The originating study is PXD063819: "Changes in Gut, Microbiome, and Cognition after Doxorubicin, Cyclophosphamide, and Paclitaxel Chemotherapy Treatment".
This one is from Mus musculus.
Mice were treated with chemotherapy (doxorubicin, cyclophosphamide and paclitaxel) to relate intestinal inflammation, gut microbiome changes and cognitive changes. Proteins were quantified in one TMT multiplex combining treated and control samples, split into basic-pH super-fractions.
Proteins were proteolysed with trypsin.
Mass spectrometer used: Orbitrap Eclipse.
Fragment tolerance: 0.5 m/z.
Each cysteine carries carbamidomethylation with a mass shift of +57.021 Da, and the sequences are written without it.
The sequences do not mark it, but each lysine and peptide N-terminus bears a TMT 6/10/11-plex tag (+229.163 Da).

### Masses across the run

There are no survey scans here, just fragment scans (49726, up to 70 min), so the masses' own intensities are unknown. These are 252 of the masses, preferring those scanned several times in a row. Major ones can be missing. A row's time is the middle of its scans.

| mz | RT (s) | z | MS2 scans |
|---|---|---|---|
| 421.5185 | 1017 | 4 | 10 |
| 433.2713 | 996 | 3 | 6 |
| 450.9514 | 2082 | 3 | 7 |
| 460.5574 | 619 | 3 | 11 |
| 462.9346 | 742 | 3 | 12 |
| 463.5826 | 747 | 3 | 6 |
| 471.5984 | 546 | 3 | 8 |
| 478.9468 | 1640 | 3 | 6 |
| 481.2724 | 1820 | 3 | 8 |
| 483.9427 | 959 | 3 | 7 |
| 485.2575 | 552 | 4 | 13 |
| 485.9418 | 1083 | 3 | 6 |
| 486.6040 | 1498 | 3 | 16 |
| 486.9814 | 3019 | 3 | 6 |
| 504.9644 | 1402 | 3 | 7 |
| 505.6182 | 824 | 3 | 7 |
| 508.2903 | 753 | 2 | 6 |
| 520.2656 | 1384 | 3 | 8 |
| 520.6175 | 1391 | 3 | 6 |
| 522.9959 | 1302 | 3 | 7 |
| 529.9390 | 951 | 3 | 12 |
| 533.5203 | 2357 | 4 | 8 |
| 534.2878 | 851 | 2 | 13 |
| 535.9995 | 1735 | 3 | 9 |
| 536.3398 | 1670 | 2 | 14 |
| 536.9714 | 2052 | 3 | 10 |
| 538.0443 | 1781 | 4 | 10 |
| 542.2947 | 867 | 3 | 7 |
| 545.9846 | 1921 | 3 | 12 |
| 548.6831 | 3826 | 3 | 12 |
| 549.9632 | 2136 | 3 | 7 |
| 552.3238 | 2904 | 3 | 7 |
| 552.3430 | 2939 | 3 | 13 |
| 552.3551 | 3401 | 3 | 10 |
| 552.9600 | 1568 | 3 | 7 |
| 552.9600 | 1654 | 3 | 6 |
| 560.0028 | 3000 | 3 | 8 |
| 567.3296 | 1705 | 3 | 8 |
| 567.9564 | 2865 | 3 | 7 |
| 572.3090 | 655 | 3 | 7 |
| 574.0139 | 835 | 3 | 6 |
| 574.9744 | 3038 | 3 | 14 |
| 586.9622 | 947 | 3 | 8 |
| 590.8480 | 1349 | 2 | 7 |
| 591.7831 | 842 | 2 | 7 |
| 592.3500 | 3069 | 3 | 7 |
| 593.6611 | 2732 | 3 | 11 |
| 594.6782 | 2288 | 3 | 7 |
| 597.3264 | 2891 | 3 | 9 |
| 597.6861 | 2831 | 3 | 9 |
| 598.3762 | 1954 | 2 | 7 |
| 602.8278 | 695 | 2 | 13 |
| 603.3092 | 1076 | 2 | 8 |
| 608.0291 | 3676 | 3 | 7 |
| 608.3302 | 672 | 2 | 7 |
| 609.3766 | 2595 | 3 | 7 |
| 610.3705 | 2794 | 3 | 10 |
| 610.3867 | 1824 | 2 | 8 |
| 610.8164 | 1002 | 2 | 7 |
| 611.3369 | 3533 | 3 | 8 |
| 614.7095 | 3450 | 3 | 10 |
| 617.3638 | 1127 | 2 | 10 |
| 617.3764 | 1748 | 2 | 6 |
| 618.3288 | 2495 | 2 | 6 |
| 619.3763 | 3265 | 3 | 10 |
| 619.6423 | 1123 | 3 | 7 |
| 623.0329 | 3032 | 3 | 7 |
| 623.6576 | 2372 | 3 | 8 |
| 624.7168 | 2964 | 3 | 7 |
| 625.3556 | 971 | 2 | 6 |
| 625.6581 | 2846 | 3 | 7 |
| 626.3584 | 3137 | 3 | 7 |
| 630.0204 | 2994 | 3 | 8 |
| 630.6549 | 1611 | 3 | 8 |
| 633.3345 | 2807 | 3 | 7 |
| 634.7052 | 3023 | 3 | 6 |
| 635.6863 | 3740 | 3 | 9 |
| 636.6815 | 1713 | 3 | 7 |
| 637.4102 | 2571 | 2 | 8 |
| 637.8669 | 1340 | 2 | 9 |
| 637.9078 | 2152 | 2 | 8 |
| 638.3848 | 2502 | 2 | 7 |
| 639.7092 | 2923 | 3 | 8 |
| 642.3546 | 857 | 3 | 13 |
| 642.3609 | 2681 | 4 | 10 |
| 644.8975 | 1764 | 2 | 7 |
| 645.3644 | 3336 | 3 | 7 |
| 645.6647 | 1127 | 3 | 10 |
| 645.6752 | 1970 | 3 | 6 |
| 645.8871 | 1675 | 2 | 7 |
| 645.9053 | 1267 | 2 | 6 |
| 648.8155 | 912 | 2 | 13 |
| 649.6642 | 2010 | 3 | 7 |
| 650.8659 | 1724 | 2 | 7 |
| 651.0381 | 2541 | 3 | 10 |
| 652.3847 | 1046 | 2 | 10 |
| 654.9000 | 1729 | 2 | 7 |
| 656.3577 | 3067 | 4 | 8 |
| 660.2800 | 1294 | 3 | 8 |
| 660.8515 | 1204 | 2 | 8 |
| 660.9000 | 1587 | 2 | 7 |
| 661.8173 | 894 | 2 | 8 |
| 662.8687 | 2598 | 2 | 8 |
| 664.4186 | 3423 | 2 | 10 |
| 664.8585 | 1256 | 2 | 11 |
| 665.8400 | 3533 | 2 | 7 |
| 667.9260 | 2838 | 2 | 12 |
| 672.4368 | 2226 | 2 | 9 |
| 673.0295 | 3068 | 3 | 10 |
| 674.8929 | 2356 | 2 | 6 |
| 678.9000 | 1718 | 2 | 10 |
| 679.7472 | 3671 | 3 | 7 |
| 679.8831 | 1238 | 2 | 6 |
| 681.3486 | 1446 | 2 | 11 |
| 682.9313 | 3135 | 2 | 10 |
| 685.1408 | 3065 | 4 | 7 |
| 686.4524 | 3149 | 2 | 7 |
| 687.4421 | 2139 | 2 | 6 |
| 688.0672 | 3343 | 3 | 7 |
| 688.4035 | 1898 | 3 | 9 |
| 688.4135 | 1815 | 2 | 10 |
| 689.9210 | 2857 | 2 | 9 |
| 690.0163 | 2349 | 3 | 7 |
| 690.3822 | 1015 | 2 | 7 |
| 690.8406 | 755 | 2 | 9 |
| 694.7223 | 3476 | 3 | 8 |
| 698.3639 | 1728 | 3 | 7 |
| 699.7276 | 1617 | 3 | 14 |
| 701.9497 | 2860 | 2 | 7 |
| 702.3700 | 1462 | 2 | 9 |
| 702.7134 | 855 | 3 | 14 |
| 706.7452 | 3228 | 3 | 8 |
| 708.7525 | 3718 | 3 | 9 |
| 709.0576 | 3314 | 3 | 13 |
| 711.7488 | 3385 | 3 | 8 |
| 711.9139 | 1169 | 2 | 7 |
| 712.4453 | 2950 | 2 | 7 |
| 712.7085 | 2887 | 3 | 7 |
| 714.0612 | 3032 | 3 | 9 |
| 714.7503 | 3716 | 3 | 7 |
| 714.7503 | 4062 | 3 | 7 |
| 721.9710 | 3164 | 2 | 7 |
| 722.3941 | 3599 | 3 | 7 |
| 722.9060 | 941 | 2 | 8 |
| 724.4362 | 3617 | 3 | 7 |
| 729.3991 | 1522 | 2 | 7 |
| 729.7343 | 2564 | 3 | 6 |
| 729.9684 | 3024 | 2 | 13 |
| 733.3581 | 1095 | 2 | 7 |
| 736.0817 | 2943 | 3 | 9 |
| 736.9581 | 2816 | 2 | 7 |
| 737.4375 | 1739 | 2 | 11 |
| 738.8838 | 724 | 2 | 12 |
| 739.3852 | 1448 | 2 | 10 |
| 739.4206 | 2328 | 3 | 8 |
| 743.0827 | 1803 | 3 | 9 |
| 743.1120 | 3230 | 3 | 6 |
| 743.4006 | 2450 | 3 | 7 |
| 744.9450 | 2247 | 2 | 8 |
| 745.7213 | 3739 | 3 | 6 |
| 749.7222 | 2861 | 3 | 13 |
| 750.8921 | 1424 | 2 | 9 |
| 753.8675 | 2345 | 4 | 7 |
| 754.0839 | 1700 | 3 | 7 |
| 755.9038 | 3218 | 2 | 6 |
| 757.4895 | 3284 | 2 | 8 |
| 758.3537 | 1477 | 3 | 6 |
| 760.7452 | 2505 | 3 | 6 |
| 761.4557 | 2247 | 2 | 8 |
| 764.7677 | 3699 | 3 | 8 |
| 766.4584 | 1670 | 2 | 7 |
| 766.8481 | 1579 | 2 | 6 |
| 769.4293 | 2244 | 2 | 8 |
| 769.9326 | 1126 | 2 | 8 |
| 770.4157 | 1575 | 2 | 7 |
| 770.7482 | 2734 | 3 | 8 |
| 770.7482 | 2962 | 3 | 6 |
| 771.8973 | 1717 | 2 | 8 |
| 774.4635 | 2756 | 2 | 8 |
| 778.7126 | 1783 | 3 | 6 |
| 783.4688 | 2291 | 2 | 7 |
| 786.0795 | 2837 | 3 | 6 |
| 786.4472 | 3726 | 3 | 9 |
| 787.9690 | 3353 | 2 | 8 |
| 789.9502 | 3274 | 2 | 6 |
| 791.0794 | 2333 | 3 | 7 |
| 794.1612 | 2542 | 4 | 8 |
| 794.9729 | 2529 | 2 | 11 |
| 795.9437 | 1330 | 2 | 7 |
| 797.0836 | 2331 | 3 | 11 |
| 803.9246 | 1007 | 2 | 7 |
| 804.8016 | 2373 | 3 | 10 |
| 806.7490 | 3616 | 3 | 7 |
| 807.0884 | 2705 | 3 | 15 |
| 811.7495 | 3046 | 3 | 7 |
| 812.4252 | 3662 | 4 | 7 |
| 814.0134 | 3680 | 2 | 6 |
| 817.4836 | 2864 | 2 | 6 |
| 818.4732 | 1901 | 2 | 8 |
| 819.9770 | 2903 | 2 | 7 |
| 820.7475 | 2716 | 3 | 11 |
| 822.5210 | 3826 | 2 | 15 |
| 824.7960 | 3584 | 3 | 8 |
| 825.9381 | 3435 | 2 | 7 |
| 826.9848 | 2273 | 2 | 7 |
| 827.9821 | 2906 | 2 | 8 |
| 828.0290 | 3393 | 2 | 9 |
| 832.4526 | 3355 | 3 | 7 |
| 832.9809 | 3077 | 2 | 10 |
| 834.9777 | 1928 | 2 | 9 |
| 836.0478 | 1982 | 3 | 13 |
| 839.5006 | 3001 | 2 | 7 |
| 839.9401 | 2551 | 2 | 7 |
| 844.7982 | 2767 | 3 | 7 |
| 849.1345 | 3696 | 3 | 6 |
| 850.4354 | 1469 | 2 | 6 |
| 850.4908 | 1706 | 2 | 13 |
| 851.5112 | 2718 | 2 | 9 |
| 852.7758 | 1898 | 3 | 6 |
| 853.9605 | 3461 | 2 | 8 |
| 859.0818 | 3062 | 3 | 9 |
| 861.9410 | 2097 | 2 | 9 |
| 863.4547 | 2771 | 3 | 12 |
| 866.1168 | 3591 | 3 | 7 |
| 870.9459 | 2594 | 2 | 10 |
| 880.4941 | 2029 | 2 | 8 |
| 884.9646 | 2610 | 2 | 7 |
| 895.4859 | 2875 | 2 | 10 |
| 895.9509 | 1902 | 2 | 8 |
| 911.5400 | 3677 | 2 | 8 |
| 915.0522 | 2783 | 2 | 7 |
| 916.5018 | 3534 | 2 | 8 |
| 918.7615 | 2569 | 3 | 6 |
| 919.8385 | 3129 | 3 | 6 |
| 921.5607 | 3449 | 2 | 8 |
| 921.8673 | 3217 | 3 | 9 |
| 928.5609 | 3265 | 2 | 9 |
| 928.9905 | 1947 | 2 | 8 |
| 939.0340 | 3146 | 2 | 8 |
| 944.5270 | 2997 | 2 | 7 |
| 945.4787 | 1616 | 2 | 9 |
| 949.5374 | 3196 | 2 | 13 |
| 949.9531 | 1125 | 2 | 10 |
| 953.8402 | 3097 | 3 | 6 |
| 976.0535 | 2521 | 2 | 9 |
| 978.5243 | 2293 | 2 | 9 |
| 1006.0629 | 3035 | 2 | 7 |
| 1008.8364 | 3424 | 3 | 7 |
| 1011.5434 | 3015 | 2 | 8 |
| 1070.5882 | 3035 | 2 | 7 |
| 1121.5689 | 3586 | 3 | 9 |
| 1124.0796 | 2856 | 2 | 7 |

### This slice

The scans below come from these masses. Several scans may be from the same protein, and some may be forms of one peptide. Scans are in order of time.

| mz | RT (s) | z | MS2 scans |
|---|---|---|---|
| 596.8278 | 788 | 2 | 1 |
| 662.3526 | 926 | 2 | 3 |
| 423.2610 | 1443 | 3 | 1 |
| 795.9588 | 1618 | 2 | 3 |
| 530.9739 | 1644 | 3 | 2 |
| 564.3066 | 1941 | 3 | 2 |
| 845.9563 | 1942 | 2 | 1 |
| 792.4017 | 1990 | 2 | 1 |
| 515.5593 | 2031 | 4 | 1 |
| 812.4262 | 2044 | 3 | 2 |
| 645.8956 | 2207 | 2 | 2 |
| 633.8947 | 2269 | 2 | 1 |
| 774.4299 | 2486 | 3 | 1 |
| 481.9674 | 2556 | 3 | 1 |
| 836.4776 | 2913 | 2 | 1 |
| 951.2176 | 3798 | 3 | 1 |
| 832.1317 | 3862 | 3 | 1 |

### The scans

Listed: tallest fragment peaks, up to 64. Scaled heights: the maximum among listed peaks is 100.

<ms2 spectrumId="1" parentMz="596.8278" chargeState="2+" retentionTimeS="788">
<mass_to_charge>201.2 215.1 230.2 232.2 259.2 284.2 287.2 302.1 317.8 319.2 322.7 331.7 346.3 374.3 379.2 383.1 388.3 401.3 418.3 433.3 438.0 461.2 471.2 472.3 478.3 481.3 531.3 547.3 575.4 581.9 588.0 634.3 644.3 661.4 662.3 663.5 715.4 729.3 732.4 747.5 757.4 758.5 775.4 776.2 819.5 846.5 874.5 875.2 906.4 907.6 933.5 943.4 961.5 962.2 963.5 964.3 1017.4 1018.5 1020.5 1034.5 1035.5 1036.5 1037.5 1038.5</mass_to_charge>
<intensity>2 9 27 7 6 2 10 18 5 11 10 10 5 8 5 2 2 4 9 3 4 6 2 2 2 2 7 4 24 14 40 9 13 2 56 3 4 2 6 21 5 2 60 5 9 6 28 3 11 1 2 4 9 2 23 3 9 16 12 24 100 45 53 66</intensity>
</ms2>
Match: GSSNSLVSGR [0.99]
Protein: Adhesion G-protein coupled receptor G7 (Adgrg7, Q8BM96)
Labelled peaks: 215.1 y(2)-NH3; 232.2 y(2); 259.2 a(1); 287.2 b(1); 302.1 y(3)-NH3; 319.2 y(3); 346.3 a(2); 374.3 b(2); 418.3 y(4); 433.3 a(3); 461.2 b(3); 531.3 y(5); 547.3 a(4); 575.4 b(4); 588.0 precursor-H2O^2+; 634.3 a(5); 644.3 b(5)-H2O; 662.3 b(5); 715.4 y(7)-NH3; 732.4 y(7); 757.4 b(6)-H2O; 775.4 b(6); 819.5 y(8); 846.5 a(7); 874.5 b(7); 906.4 y(9); 907.6 y(9) 13C; 943.4 b(8)-H2O; 961.5 b(8); 1018.5 b(9)

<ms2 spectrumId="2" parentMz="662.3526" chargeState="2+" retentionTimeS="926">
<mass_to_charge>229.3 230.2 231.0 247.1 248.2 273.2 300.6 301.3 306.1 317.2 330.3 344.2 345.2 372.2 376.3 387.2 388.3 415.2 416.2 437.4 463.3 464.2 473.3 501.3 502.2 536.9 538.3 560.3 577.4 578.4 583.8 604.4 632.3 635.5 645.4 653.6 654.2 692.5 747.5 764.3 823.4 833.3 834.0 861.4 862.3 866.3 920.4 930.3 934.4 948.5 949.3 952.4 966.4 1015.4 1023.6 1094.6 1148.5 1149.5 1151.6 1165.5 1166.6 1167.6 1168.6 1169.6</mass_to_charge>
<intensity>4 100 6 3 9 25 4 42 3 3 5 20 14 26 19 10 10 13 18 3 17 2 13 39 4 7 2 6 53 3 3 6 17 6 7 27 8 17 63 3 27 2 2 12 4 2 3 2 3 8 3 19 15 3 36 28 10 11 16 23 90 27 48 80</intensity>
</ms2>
Match: AAEMDNSK [0.99]
Protein: Adhesion G-protein coupled receptor G7 (Adgrg7, Q8BM96)
Labelled peaks: 273.2 a(1); 301.3 b(1); 344.2 a(2); 372.2 b(2); 376.3 y(1); 463.3 y(2); 464.2 y(2) 13C; 473.3 a(3); 501.3 b(3); 502.2 b(3) 13C; 560.3 y(3)-NH3; 577.4 y(3); 578.4 y(3) 13C; 604.4 a(4); 632.3 b(4); 653.6 precursor-H2O^2+; 692.5 y(4); 747.5 b(5); 823.4 y(5); 861.4 b(6); 862.3 b(6) 13C; 920.4 a(7); 934.4 y(6)-H2O; 948.5 b(7); 949.3 b(7) 13C; 952.4 y(6); 1023.6 y(7)

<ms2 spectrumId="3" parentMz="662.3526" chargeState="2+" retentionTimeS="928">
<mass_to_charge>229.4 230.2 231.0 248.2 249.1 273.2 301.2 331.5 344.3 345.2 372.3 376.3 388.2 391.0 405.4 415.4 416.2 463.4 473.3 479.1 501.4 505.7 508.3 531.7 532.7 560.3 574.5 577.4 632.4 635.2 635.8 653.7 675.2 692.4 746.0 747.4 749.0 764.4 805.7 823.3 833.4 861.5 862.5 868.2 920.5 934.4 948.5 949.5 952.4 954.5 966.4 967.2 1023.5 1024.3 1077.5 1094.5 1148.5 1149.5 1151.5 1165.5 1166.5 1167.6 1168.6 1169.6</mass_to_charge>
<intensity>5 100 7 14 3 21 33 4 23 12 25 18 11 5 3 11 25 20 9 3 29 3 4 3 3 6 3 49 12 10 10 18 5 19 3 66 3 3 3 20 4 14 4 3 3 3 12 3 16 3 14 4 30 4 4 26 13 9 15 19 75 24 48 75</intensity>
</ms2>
Same precursor as scan 2 and at about the same time. Recurring here: that scan's b(7), y(1), y(2), y(3), y(4), y(5), y(6) and y(7).
Match: AAEMDNSK [0.99]
Protein: Adhesion G-protein coupled receptor G7 (Adgrg7, Q8BM96)
Labelled peaks: 273.2 a(1); 301.2 b(1); 344.3 a(2); 372.3 b(2); 376.3 y(1); 463.4 y(2); 473.3 a(3); 501.4 b(3); 560.3 y(3)-NH3; 577.4 y(3); 632.4 b(4); 692.4 y(4); 747.4 b(5); 823.3 y(5); 833.4 a(6); 861.5 b(6); 862.5 b(6) 13C; 920.5 a(7); 934.4 y(6)-H2O; 948.5 b(7); 949.5 b(7) 13C; 952.4 y(6); 1023.5 y(7); 1024.3 y(7) 13C

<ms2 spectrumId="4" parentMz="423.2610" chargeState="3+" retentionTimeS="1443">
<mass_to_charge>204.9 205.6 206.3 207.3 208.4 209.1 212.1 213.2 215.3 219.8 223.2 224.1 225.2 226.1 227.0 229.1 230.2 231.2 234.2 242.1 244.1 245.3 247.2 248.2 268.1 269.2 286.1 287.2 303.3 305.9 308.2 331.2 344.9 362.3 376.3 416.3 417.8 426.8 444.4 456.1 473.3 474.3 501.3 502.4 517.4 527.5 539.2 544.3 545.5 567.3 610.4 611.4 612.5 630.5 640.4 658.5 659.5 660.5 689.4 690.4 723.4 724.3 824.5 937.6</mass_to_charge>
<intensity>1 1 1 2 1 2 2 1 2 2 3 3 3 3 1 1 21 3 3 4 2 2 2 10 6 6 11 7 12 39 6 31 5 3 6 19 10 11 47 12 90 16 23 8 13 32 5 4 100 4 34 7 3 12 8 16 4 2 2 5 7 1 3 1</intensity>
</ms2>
Match: TLTIHGLQR [0.99]
Protein: Cell adhesion molecule CEACAM20 (Ceacam20, Q9D2Z1)
Labelled peaks: 286.1 y(2)-NH3; 303.3 y(2) or a(1); 305.9 y(5)^2+; 331.2 b(1); 362.3 y(6)^2+; 416.3 y(3); 426.8 b(6)^2+; 444.4 b(2); 473.3 y(4); 474.3 y(4) 13C; 517.4 a(3); 527.5 b(3)-H2O; 545.5 b(3); 610.4 y(5); 611.4 y(5) 13C; 658.5 b(4); 659.5 b(4) 13C; 723.4 y(6); 724.3 y(6) 13C; 824.5 y(7); 937.6 y(8)

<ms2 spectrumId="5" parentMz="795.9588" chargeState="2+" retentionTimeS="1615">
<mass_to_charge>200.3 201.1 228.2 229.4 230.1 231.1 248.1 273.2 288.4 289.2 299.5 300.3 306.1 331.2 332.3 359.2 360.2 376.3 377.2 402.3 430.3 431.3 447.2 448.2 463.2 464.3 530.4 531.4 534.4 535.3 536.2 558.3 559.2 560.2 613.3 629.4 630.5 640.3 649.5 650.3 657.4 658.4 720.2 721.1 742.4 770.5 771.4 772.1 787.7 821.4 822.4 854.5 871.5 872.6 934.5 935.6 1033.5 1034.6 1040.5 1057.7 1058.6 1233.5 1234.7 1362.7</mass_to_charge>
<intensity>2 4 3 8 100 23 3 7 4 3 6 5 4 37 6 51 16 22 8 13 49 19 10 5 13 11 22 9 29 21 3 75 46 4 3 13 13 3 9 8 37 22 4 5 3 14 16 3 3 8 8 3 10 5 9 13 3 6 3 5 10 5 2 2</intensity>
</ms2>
Match: EAQVLTADASK [0.99]
Protein: Adhesion G-protein coupled receptor G7 (Adgrg7, Q8BM96)
Labelled peaks: 331.2 a(1); 359.2 b(1); 360.2 b(1) 13C; 376.3 y(1); 377.2 y(1) 13C; 402.3 a(2) or y(6)-H2O^2+; 430.3 b(2); 431.3 b(2) 13C; 463.2 y(2); 530.4 a(3); 534.4 y(3); 558.3 b(3); 629.4 a(4); 640.3 b(4)-NH3; 649.5 y(4); 657.4 b(4); 742.4 a(5); 770.5 b(5); 821.4 y(6); 854.5 b(6)-NH3; 871.5 b(6); 872.6 b(6) 13C; 934.5 y(7); 1033.5 y(8); 1040.5 b(8)-NH3; 1057.7 b(8)

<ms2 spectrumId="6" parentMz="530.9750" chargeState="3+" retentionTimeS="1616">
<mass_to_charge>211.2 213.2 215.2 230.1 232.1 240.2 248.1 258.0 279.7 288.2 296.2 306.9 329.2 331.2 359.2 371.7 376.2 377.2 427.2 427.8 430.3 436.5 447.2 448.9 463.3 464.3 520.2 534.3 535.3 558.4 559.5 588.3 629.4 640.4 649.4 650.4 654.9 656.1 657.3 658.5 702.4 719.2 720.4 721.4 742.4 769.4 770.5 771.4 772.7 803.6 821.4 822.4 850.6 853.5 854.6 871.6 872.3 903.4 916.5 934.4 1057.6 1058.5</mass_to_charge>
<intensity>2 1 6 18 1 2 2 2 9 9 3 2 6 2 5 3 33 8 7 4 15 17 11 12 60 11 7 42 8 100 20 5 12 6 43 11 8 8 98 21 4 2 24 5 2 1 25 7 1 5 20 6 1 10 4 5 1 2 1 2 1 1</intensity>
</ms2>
The same neutral mass as scan 5, in a different charge state and at about the same time. Shared peaks include scan 5's b(5), b(6), b(8), y(1), y(2), y(3), y(4) and y(6).
Match: EAQVLTADASK [0.99]
Protein: Adhesion G-protein coupled receptor G7 (Adgrg7, Q8BM96)
Labelled peaks: 279.7 b(3)^2+; 331.2 a(1); 376.2 y(1); 377.2 y(1) 13C; 427.2 b(6)-H2O^2+; 430.3 b(2); 436.5 b(6)^2+; 463.3 y(2); 464.3 y(2) 13C; 534.3 y(3); 535.3 y(3) 13C; 558.4 b(3); 559.5 b(3) 13C; 629.4 a(4); 640.4 b(4)-NH3; 649.4 y(4); 650.4 y(4) 13C; 657.3 b(4); 658.5 b(4) 13C; 702.4 y(5)-H2O; 720.4 y(5); 721.4 y(5) 13C; 770.5 b(5); 771.4 b(5) 13C; 821.4 y(6); 822.4 y(6) 13C; 853.5 b(6)-H2O; 854.6 b(6)-H2O 13C; 871.6 b(6); 1057.6 b(8)

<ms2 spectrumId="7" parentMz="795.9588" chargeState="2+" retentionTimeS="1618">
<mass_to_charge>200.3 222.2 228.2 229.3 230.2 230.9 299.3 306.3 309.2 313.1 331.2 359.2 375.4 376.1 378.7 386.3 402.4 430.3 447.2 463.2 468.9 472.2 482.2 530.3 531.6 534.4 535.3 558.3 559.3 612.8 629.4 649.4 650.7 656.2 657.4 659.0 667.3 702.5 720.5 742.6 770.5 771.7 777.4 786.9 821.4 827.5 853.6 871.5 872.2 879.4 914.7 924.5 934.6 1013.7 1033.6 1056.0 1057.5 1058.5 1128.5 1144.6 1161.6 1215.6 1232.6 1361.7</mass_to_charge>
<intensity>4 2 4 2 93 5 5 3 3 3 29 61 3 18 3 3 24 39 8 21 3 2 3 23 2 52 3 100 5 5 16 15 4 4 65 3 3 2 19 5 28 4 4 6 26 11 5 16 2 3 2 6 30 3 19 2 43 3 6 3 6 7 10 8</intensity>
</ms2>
The same precursor as scan 5 and at about the same time. Shared peaks include scan 5's b(8), y(1), y(2), y(3), y(4), y(6), y(7) and y(8).
Match: EAQVLTADASK [0.99]
Protein: Adhesion G-protein coupled receptor G7 (Adgrg7, Q8BM96)
Labelled peaks: 331.2 a(1); 359.2 b(1); 376.1 y(1); 402.4 y(6)-H2O^2+ or a(2); 430.3 b(2); 463.2 y(2); 530.3 a(3); 534.4 y(3); 535.3 y(3) 13C; 558.3 b(3); 559.3 b(3) 13C; 629.4 a(4); 649.4 y(4); 657.4 b(4); 702.5 y(5)-H2O; 720.5 y(5); 770.5 b(5); 821.4 y(6); 853.6 b(6)-H2O; 871.5 b(6); 924.5 b(7)-H2O; 934.6 y(7); 1033.6 y(8); 1057.5 b(8); 1058.5 b(8) 13C; 1128.5 b(9); 1144.6 y(9)-NH3; 1161.6 y(9); 1232.6 y(10)

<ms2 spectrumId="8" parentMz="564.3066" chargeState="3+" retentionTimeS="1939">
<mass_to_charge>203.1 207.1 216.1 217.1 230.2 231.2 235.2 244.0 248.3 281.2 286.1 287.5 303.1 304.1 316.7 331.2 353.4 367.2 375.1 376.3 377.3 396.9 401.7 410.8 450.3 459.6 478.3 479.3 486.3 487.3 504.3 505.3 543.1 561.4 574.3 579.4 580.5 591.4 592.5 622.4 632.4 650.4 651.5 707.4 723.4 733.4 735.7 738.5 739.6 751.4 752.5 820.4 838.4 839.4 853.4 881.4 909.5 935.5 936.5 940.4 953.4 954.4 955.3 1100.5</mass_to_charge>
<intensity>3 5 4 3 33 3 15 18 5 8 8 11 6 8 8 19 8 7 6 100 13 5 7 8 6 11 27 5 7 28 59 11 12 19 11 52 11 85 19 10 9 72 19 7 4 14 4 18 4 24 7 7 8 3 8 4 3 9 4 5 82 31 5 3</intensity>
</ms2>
Match: TFTATSDFSQK [0.99]
Protein: Adhesion G-protein coupled receptor G7 (Adgrg7, Q8BM96)
Labelled peaks: 331.2 b(1); 367.2 b(5)-H2O^2+; 376.3 y(1); 377.3 y(1) 13C; 410.8 b(6)-H2O^2+; 450.3 a(2); 478.3 b(2); 479.3 b(2) 13C; 486.3 y(2)-H2O; 487.3 y(2)-NH3; 504.3 y(2); 505.3 y(2) 13C; 561.4 b(3)-H2O; 574.3 y(3)-NH3; 579.4 b(3); 580.5 b(3) 13C; 591.4 y(3); 592.5 y(3) 13C; 632.4 b(4)-H2O; 650.4 b(4); 651.5 b(4) 13C; 733.4 b(5)-H2O; 738.5 y(4); 739.6 y(4) 13C; 751.4 b(5); 752.5 b(5) 13C; 820.4 b(6)-H2O; 838.4 b(6); 839.4 b(6) 13C; 853.4 y(5); 935.5 b(7)-H2O; 936.5 b(7)-H2O 13C; 940.4 y(6); 953.4 b(7); 954.4 b(7) 13C; 1100.5 b(8)

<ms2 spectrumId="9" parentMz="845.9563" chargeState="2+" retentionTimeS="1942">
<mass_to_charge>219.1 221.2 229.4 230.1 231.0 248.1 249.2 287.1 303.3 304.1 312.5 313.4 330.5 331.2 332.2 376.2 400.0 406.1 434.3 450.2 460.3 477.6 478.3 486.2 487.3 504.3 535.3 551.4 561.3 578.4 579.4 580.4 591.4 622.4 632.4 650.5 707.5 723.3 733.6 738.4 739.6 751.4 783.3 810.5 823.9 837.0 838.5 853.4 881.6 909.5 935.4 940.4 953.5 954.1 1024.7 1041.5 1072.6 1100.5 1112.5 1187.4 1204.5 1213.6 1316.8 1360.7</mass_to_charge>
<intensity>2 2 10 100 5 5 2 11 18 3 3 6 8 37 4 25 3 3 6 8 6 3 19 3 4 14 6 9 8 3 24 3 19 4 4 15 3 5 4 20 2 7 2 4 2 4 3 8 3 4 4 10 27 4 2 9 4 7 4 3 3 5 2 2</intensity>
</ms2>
Same neutral mass as scan 8, at another charge and at about the same time. The peaks in common include that scan's b(7), b(8), y(1), y(2), y(3), y(4), y(5) and y(6).
Match: TFTATSDFSQK [0.99]
Protein: Adhesion G-protein coupled receptor G7 (Adgrg7, Q8BM96)
Labelled peaks: 303.3 a(1); 331.2 b(1); 376.2 y(1); 450.2 a(2); 460.3 b(2)-H2O; 478.3 b(2); 487.3 y(2)-NH3; 504.3 y(2); 551.4 a(3); 561.3 b(3)-H2O; 579.4 b(3); 580.4 b(3) 13C; 591.4 y(3); 622.4 a(4); 632.4 b(4)-H2O; 650.5 b(4); 738.4 y(4); 739.6 y(4) 13C; 751.4 b(5); 810.5 a(6); 837.0 precursor-H2O^2+; 838.5 b(6); 853.4 y(5); 935.4 b(7)-H2O; 940.4 y(6); 953.5 b(7); 1041.5 y(7); 1072.6 a(8); 1100.5 b(8); 1112.5 y(8); 1187.4 b(9); 1213.6 y(9); 1360.7 y(10)

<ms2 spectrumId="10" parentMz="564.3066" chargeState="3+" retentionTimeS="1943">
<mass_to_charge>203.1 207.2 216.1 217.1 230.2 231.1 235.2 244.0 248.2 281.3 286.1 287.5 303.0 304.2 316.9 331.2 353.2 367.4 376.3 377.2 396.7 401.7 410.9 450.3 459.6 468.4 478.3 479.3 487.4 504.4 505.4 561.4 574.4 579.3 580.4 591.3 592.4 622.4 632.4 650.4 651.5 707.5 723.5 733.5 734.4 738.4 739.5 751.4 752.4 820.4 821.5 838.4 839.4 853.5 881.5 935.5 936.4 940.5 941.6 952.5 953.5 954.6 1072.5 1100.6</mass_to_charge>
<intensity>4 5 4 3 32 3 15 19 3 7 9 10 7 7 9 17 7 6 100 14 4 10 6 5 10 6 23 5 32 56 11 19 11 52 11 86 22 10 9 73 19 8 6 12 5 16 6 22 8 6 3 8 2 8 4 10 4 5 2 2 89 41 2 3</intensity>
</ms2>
The same precursor as scan 8 and at about the same time. Recurring here: scan 8's b(7), b(8), y(1), y(2), y(3), y(4), y(5) and y(6).
Match: TFTATSDFSQK [0.99]
Protein: Adhesion G-protein coupled receptor G7 (Adgrg7, Q8BM96)
Labelled peaks: 331.2 b(1); 376.3 y(1); 377.2 y(1) 13C; 410.9 b(6)-H2O^2+; 450.3 a(2); 468.4 b(7)-H2O^2+; 478.3 b(2); 479.3 b(2) 13C; 487.4 y(2)-NH3; 504.4 y(2); 505.4 y(2) 13C; 561.4 b(3)-H2O; 574.4 y(3)-NH3; 579.3 b(3); 580.4 b(3) 13C; 591.3 y(3); 592.4 y(3) 13C; 622.4 a(4); 632.4 b(4)-H2O; 650.4 b(4); 651.5 b(4) 13C; 733.5 b(5)-H2O; 734.4 b(5)-H2O 13C; 738.4 y(4); 739.5 y(4) 13C; 751.4 b(5); 752.4 b(5) 13C; 820.4 b(6)-H2O; 821.5 b(6)-H2O 13C; 838.4 b(6); 839.4 b(6) 13C; 853.5 y(5); 935.5 b(7)-H2O; 936.4 b(7)-H2O 13C; 940.5 y(6); 941.6 y(6) 13C; 953.5 b(7); 954.6 b(7) 13C; 1100.6 b(8)

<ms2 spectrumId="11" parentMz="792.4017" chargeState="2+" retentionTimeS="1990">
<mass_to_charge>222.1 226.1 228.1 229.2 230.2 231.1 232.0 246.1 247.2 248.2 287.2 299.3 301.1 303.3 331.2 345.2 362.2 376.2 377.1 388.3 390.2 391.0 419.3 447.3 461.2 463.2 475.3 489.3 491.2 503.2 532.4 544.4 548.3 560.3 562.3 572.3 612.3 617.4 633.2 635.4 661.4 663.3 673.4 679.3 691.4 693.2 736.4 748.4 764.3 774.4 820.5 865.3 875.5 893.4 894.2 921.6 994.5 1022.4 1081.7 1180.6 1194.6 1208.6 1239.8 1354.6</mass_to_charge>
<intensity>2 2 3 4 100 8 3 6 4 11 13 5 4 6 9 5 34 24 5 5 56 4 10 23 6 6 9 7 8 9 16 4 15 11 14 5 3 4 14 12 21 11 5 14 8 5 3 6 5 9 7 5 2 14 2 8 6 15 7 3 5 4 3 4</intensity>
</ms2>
Match: CICTEEWK [0.99]
Protein: Adhesion G-protein coupled receptor G7 (Adgrg7, Q8BM96)
Labelled peaks: 362.2 a(1); 376.2 y(1); 377.1 y(1) 13C; 390.2 b(1); 391.0 b(1) 13C; 461.2 y(5)^2+; 475.3 a(2); 503.2 b(2); 532.4 y(6)-H2O^2+; 544.4 y(2)-H2O; 562.3 y(2); 635.4 a(3); 663.3 b(3); 673.4 y(3)-H2O; 691.4 y(3); 736.4 a(4); 764.3 b(4); 820.5 y(4); 875.5 b(5)-H2O; 893.4 b(5); 894.2 b(5) 13C; 921.6 y(5); 994.5 a(6); 1022.4 b(6); 1180.6 a(7); 1194.6 y(7); 1208.6 b(7)

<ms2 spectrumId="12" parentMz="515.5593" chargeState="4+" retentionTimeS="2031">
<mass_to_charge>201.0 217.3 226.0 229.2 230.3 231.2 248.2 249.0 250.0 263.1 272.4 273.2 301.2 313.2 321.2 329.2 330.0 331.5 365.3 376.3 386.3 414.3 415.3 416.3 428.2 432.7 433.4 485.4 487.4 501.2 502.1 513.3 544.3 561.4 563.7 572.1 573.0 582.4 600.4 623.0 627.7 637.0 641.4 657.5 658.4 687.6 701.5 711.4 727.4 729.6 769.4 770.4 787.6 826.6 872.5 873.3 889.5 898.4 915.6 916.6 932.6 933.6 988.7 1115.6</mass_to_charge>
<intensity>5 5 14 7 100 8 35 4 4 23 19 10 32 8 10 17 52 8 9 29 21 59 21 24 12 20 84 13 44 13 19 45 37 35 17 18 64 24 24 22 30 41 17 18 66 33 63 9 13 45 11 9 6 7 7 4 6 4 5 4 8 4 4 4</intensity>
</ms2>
Match: ALVSEWKEPQGK [0.99]
Protein: DNA damage-binding protein 1 (Ddb1, Q3U1J4)
Labelled peaks: 217.3 y(2)^2+; 301.2 b(1); 365.3 b(5)^2+; 376.3 y(1); 386.3 a(2); 414.3 b(2); 416.3 y(2)-NH3; 433.4 y(2); 485.4 a(3); 487.4 y(8)^3+; 513.3 b(3); 544.3 y(3)-NH3; 561.4 y(3); 573.0 y(6)^2+; 582.4 b(4)-H2O; 600.4 b(4); 637.0 b(7)^2+; 641.4 y(4)-NH3; 658.4 y(4); 701.5 b(8)^2+; 711.4 b(5)-H2O; 769.4 y(5)-H2O; 787.6 y(5); 915.6 b(6)

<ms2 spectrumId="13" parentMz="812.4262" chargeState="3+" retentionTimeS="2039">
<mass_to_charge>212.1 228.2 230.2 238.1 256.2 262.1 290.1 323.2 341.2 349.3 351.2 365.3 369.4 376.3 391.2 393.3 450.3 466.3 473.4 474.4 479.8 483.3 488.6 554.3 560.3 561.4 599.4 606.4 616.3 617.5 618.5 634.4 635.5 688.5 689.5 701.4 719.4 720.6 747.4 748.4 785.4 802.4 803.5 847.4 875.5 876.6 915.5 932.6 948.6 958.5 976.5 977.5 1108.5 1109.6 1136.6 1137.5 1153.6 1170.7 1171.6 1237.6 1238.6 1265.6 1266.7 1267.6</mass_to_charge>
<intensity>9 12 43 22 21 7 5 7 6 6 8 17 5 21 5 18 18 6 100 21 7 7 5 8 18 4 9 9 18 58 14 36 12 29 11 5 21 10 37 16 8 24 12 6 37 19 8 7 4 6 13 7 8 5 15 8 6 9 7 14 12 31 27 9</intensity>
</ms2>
Match: YGPSLQTCEPGTLNAGSPK [0.99]
Protein: Adhesion G-protein coupled receptor G7 (Adgrg7, Q8BM96)
Labelled peaks: 365.3 a(1); 376.3 y(1); 393.3 b(1); 450.3 b(2); 473.4 y(2); 474.4 y(2) 13C; 560.3 y(3); 561.4 y(3) 13C; 599.4 y(4)-H2O; 616.3 b(4)-H2O; 617.5 y(4); 618.5 y(4) 13C; 634.4 b(4); 635.5 b(4) 13C; 688.5 y(5); 689.5 y(5) 13C; 701.4 b(11)-H2O^2+; 747.4 b(5); 748.4 b(5) 13C; 785.4 y(6)-NH3; 802.4 y(6); 803.5 y(6) 13C; 875.5 b(6); 876.6 b(6) 13C; 915.5 y(7); 948.6 a(7); 958.5 b(7)-H2O; 976.5 b(7); 977.5 b(7) 13C; 1136.6 b(8); 1137.5 b(8) 13C; 1153.6 y(10)-NH3; 1170.7 y(10); 1171.6 y(10) 13C; 1265.6 b(9); 1266.7 b(9) 13C

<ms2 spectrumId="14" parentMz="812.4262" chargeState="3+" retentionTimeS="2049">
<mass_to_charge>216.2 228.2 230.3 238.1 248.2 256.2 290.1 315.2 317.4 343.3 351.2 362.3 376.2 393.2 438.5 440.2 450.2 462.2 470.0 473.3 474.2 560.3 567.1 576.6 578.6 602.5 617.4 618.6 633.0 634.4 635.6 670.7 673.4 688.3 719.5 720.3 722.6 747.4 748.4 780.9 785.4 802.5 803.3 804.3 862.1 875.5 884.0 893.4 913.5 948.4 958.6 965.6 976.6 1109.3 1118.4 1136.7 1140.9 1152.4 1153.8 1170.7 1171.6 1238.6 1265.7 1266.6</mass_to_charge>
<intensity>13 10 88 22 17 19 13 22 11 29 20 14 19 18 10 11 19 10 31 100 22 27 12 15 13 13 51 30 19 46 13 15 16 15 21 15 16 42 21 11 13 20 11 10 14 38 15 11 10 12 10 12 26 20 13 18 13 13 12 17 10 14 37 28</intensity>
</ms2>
The same precursor as scan 13 and at about the same time. Recurring here: scan 13's b(9), y(1), y(2), y(3), y(4), y(5), y(6) and y(10).
Match: YGPSLQTCEPGTLNAGSPK [0.99]
Protein: Adhesion G-protein coupled receptor G7 (Adgrg7, Q8BM96)
Labelled peaks: 376.2 y(1); 393.2 b(1); 450.2 b(2); 473.3 y(2); 474.2 y(2) 13C; 560.3 y(3); 617.4 y(4); 634.4 b(4); 635.6 b(4) 13C; 688.3 y(5); 719.5 a(5); 747.4 b(5); 748.4 b(5) 13C; 780.9 y(13)^2+; 802.5 y(6); 803.3 y(6) 13C; 875.5 b(6); 958.6 b(7)-H2O; 976.6 b(7); 1136.7 b(8); 1170.7 y(10); 1171.6 y(10) 13C; 1265.7 b(9); 1266.6 b(9) 13C

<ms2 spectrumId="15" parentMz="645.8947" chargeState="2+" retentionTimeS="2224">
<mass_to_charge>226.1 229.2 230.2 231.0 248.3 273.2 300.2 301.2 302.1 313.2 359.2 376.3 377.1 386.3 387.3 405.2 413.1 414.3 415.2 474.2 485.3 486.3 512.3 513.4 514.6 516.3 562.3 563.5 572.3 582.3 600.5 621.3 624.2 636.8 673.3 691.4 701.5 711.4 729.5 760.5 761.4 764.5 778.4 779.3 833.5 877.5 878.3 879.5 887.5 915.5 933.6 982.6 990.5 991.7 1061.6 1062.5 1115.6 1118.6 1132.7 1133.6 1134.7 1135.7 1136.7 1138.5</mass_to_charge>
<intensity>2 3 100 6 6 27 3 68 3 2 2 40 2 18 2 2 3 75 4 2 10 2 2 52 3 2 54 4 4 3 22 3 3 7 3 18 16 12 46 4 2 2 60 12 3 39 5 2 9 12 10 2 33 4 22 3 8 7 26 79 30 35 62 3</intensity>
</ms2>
Against scan 12, the neutral mass is about 768.43 Da lighter. Shared peaks include scan 12's b(1), b(2), b(3), b(4), b(6) and y(1).
Match: ALVSEWK [0.99]
Protein: DNA damage-binding protein 1 (Ddb1, Q3U1J4)
Labelled peaks: 273.2 a(1); 301.2 b(1); 359.2 y(1)-NH3; 376.3 y(1); 377.1 y(1) 13C; 386.3 a(2); 414.3 b(2); 415.2 b(2) 13C; 485.3 a(3); 513.4 b(3); 562.3 y(2); 563.5 y(2) 13C; 600.5 b(4); 673.3 y(3)-H2O; 691.4 y(3); 701.5 a(5); 711.4 b(5)-H2O; 729.5 b(5); 760.5 y(4)-H2O; 778.4 y(4); 779.3 y(4) 13C; 877.5 y(5); 878.3 y(5) 13C; 887.5 a(6); 915.5 b(6); 990.5 y(6); 991.7 y(6) 13C

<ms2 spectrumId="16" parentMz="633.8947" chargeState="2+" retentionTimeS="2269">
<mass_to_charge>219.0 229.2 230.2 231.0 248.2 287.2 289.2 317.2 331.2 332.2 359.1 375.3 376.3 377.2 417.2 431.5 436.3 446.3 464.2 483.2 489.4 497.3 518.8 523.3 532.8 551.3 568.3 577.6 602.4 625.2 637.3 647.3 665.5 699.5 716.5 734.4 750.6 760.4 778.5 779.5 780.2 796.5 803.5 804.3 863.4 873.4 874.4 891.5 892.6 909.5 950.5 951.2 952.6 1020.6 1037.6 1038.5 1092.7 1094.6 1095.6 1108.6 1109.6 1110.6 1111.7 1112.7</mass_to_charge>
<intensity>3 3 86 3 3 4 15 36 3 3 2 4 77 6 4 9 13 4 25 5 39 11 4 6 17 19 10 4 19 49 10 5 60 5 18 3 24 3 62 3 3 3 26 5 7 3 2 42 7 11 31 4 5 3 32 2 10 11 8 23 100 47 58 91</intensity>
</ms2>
Match: SFSNLIK [0.99]
Protein: Adhesion G-protein coupled receptor G7 (Adgrg7, Q8BM96)
Labelled peaks: 289.2 a(1); 317.2 b(1); 376.3 y(1); 377.2 y(1) 13C; 436.3 a(2); 446.3 b(2)-H2O; 464.2 b(2); 489.4 y(2); 523.3 a(3); 551.3 b(3); 602.4 y(3); 625.2 precursor-H2O^2+; 637.3 a(4); 647.3 b(4)-H2O; 665.5 b(4); 699.5 y(4)-NH3; 716.5 y(4); 760.4 b(5)-H2O; 778.5 b(5); 779.5 b(5) 13C; 803.5 y(5); 804.3 y(5) 13C; 873.4 b(6)-H2O; 891.5 b(6); 892.6 b(6) 13C; 950.5 y(6)

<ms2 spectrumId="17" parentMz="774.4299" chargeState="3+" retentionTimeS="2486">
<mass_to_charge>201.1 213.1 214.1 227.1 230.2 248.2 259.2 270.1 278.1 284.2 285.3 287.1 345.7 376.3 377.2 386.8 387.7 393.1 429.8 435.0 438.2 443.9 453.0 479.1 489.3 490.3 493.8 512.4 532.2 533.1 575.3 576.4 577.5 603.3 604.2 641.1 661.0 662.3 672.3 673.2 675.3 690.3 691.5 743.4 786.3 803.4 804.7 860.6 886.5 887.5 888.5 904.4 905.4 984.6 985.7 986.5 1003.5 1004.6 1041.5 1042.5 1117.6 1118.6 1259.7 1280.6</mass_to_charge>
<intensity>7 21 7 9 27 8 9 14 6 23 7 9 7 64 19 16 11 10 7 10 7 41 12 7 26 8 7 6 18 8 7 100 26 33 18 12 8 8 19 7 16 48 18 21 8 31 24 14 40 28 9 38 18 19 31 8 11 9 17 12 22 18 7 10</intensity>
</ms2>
Match: SNTASLTVNYGPDPVSIK [0.99]
Protein: Cell adhesion molecule CEACAM20 (Ceacam20, Q9D2Z1)
Labelled peaks: 345.7 b(5)^2+; 376.3 y(1); 377.2 y(1) 13C; 386.8 y(5)^2+; 489.3 y(2); 490.3 y(2) 13C; 532.2 b(3); 533.1 b(3) 13C; 575.3 a(4); 576.4 y(3); 577.5 y(3) 13C; 603.3 b(4); 641.1 b(10)^2+; 662.3 a(5); 672.3 b(5)-H2O; 673.2 b(5)-H2O 13C; 675.3 y(4); 690.3 b(5); 691.5 b(5) 13C; 803.4 b(6); 886.5 b(7)-H2O or y(15)-H2O^2+; 904.4 b(7); 905.4 b(7) 13C; 984.6 y(7); 1003.5 b(8); 1041.5 y(8); 1042.5 y(8) 13C; 1117.6 b(9); 1118.6 b(9) 13C; 1280.6 b(10)

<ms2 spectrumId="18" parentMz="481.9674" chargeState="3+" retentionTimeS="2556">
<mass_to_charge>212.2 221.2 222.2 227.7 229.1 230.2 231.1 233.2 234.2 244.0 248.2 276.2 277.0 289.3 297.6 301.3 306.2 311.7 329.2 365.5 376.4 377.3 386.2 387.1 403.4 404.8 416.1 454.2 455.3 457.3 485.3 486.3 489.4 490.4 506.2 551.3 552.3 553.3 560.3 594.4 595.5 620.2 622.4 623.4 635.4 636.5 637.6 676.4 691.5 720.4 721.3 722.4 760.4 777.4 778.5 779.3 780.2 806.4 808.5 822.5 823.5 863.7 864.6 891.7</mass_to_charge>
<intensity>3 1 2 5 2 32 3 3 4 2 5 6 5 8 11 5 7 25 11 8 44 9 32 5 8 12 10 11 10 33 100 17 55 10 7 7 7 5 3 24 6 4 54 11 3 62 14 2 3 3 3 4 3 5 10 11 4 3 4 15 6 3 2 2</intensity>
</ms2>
Match: VGVHWFLK [0.99]
Protein: Cell adhesion molecule CEACAM20 (Ceacam20, Q9D2Z1)
Labelled peaks: 301.3 a(1); 311.7 b(4)^2+; 329.2 b(1); 376.4 y(1); 377.3 y(1) 13C; 386.2 b(2); 387.1 b(2) 13C; 404.8 b(5)^2+; 457.3 a(3); 485.3 b(3); 486.3 b(3) 13C; 489.4 y(2); 490.4 y(2) 13C; 622.4 b(4); 623.4 b(4) 13C; 636.5 y(3); 637.6 y(3) 13C; 808.5 b(5); 822.5 y(4); 823.5 y(4) 13C

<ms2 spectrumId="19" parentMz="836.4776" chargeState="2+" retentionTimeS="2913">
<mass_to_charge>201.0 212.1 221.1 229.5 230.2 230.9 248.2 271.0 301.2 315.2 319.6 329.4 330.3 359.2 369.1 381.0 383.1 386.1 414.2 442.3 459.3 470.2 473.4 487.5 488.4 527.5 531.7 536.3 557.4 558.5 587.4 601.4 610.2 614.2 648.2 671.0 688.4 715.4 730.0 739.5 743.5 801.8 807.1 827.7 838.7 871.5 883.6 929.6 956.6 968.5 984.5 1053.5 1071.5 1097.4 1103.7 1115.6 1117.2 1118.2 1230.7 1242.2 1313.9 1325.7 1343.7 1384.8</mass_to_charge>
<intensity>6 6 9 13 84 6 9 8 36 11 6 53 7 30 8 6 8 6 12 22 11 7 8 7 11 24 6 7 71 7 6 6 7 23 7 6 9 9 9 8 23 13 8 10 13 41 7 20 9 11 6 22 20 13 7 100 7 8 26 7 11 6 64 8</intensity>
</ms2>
Match: VLDGEQLSIEALR [0.99]
Protein: Cell adhesion molecule CEACAM20 (Ceacam20, Q9D2Z1)
Labelled peaks: 301.2 a(1); 329.4 b(1); 359.2 y(3); 414.2 a(2); 442.3 b(2); 470.2 y(4)-H2O; 488.4 y(4); 557.4 b(3); 601.4 y(5); 614.2 b(4); 688.4 y(6); 715.4 a(5); 743.5 b(5); 827.7 precursor-H2O^2+; 871.5 b(6); 929.6 y(8); 956.6 a(7); 984.5 b(7); 1053.5 b(8)-H2O; 1071.5 b(8); 1115.6 y(10); 1230.7 y(11); 1313.9 b(10); 1325.7 y(12)-H2O; 1343.7 y(12); 1384.8 b(11)

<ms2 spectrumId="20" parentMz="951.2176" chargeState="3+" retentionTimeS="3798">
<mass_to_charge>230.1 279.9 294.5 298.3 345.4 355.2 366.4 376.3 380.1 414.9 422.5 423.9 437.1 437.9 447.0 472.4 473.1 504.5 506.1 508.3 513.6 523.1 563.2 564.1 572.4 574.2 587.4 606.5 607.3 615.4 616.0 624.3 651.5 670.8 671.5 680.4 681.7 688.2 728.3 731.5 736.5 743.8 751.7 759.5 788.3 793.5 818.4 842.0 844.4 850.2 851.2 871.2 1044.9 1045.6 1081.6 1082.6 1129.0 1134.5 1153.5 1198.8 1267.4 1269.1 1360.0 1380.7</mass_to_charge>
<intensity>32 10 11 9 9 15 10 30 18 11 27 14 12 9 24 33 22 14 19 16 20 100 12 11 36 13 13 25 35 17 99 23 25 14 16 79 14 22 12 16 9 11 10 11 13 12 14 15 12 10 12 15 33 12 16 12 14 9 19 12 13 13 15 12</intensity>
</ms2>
Match: KTAIATVSQILDASEDVFQK [0.99]
Protein: Adhesion G-protein coupled receptor G7 (Adgrg7, Q8BM96)
Labelled peaks: 294.5 b(1)^2+; 376.3 y(1); 437.1 b(4)^2+; 472.4 b(5)^2+; 504.5 y(2); 523.1 b(6)^2+; 572.4 b(7)^2+; 587.4 b(1); 616.0 b(8)^2+; 651.5 y(3); 671.5 b(2)-NH3; 731.5 a(3); 736.5 b(10)^2+; 759.5 b(3); 1044.9 b(6); 1081.6 y(7); 1380.7 y(10)

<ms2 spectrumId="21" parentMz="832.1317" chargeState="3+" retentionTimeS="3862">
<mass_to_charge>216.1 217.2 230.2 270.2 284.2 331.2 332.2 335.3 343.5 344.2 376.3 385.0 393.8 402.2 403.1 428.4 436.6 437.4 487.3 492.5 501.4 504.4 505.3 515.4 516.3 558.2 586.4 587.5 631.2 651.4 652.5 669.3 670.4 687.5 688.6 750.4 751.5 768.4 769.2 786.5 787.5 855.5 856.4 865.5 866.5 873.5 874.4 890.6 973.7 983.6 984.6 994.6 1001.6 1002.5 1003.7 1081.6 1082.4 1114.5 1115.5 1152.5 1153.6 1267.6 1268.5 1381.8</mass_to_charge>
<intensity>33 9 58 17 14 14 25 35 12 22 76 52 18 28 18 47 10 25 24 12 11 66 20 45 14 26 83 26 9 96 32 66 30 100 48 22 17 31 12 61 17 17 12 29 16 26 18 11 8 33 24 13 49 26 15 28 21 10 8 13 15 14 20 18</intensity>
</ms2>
Against scan 20, this peptide measures about 357.26 Da lighter. The peaks in common include that scan's y(1), y(2), y(3) and y(7). Moved by the same mass, divided by the ion's charge: scan 20's b(3) to 402.2 (b(2) here), b(6) to 687.5 (b(5) here), b(7)^2+ to 393.8 (b(6)^2+ here), b(8)^2+ to 437.4 (b(7)^2+ here), b(10)^2+ to 558.2 (b(9)^2+ here).
Match: TAIATVSQILDASEDVFQK [0.99]
Protein: Adhesion G-protein coupled receptor G7 (Adgrg7, Q8BM96)
Labelled peaks: 331.2 b(1); 376.3 y(1); 393.8 b(6)^2+; 402.2 b(2); 437.4 b(7)^2+; 487.3 y(2)-NH3 or a(3); 504.4 y(2); 505.3 y(2) 13C; 515.4 b(3); 516.3 b(3) 13C; 558.2 b(9)^2+; 586.4 b(4); 587.5 b(4) 13C; 651.4 y(3); 652.5 y(3) 13C; 687.5 b(5); 688.6 b(5) 13C; 750.4 y(4); 786.5 b(6); 787.5 b(6) 13C; 865.5 y(5); 866.5 y(5) 13C; 873.5 b(7); 874.4 b(7) 13C; 983.6 b(8)-H2O; 994.6 y(6); 1001.6 b(8); 1002.5 b(8) 13C; 1081.6 y(7); 1082.4 y(7) 13C; 1152.5 y(8); 1267.6 y(9)

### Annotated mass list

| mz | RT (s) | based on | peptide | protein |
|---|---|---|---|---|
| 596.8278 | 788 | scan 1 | GSSNSLVSGR | Adgrg7 |
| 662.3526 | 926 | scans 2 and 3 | AAEMDNSK | Adgrg7 |
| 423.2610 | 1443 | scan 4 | TLTIHGLQR | Ceacam20 |
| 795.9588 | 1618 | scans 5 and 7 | EAQVLTADASK | Adgrg7 |
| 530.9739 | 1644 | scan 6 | EAQVLTADASK | Adgrg7 |
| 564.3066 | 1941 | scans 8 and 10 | TFTATSDFSQK | Adgrg7 |
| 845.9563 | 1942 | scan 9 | TFTATSDFSQK | Adgrg7 |
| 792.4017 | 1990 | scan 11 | CICTEEWK | Adgrg7 |
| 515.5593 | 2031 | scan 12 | ALVSEWKEPQGK | Ddb1 |
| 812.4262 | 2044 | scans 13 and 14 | YGPSLQTCEPGTLNAGSPK | Adgrg7 |
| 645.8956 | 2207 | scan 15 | ALVSEWK | Ddb1 |
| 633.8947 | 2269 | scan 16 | SFSNLIK | Adgrg7 |
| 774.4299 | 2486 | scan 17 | SNTASLTVNYGPDPVSIK | Ceacam20 |
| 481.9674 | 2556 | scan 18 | VGVHWFLK | Ceacam20 |
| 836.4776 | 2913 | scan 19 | VLDGEQLSIEALR | Ceacam20 |
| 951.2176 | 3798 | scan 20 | KTAIATVSQILDASEDVFQK | Adgrg7 |
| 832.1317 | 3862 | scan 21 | TAIATVSQILDASEDVFQK | Adgrg7 |

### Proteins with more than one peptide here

- Scans 1, 2, 3, 5, 6, 7, 8, 9, 10, 11, 13, 14, 16, 20 and 21: 9 peptides of Adhesion G-protein coupled receptor G7 (Adgrg7, Q8BM96). These scans cover residues 63-70, 98-116, 163-173, 201-235, 276-285 and 331-341 of its 785 residues.
- Scans 4, 17, 18 and 19: 4 peptides of Cell adhesion molecule CEACAM20 (Ceacam20, Q9D2Z1). These scans cover residues 131-148, 266-273, 291-299 and 378-390 of its 577 residues.
- Scans 12 and 15: 2 peptides of DNA damage-binding protein 1 (Ddb1, Q3U1J4). These scans cover residues 485-496 of its 1140 residues.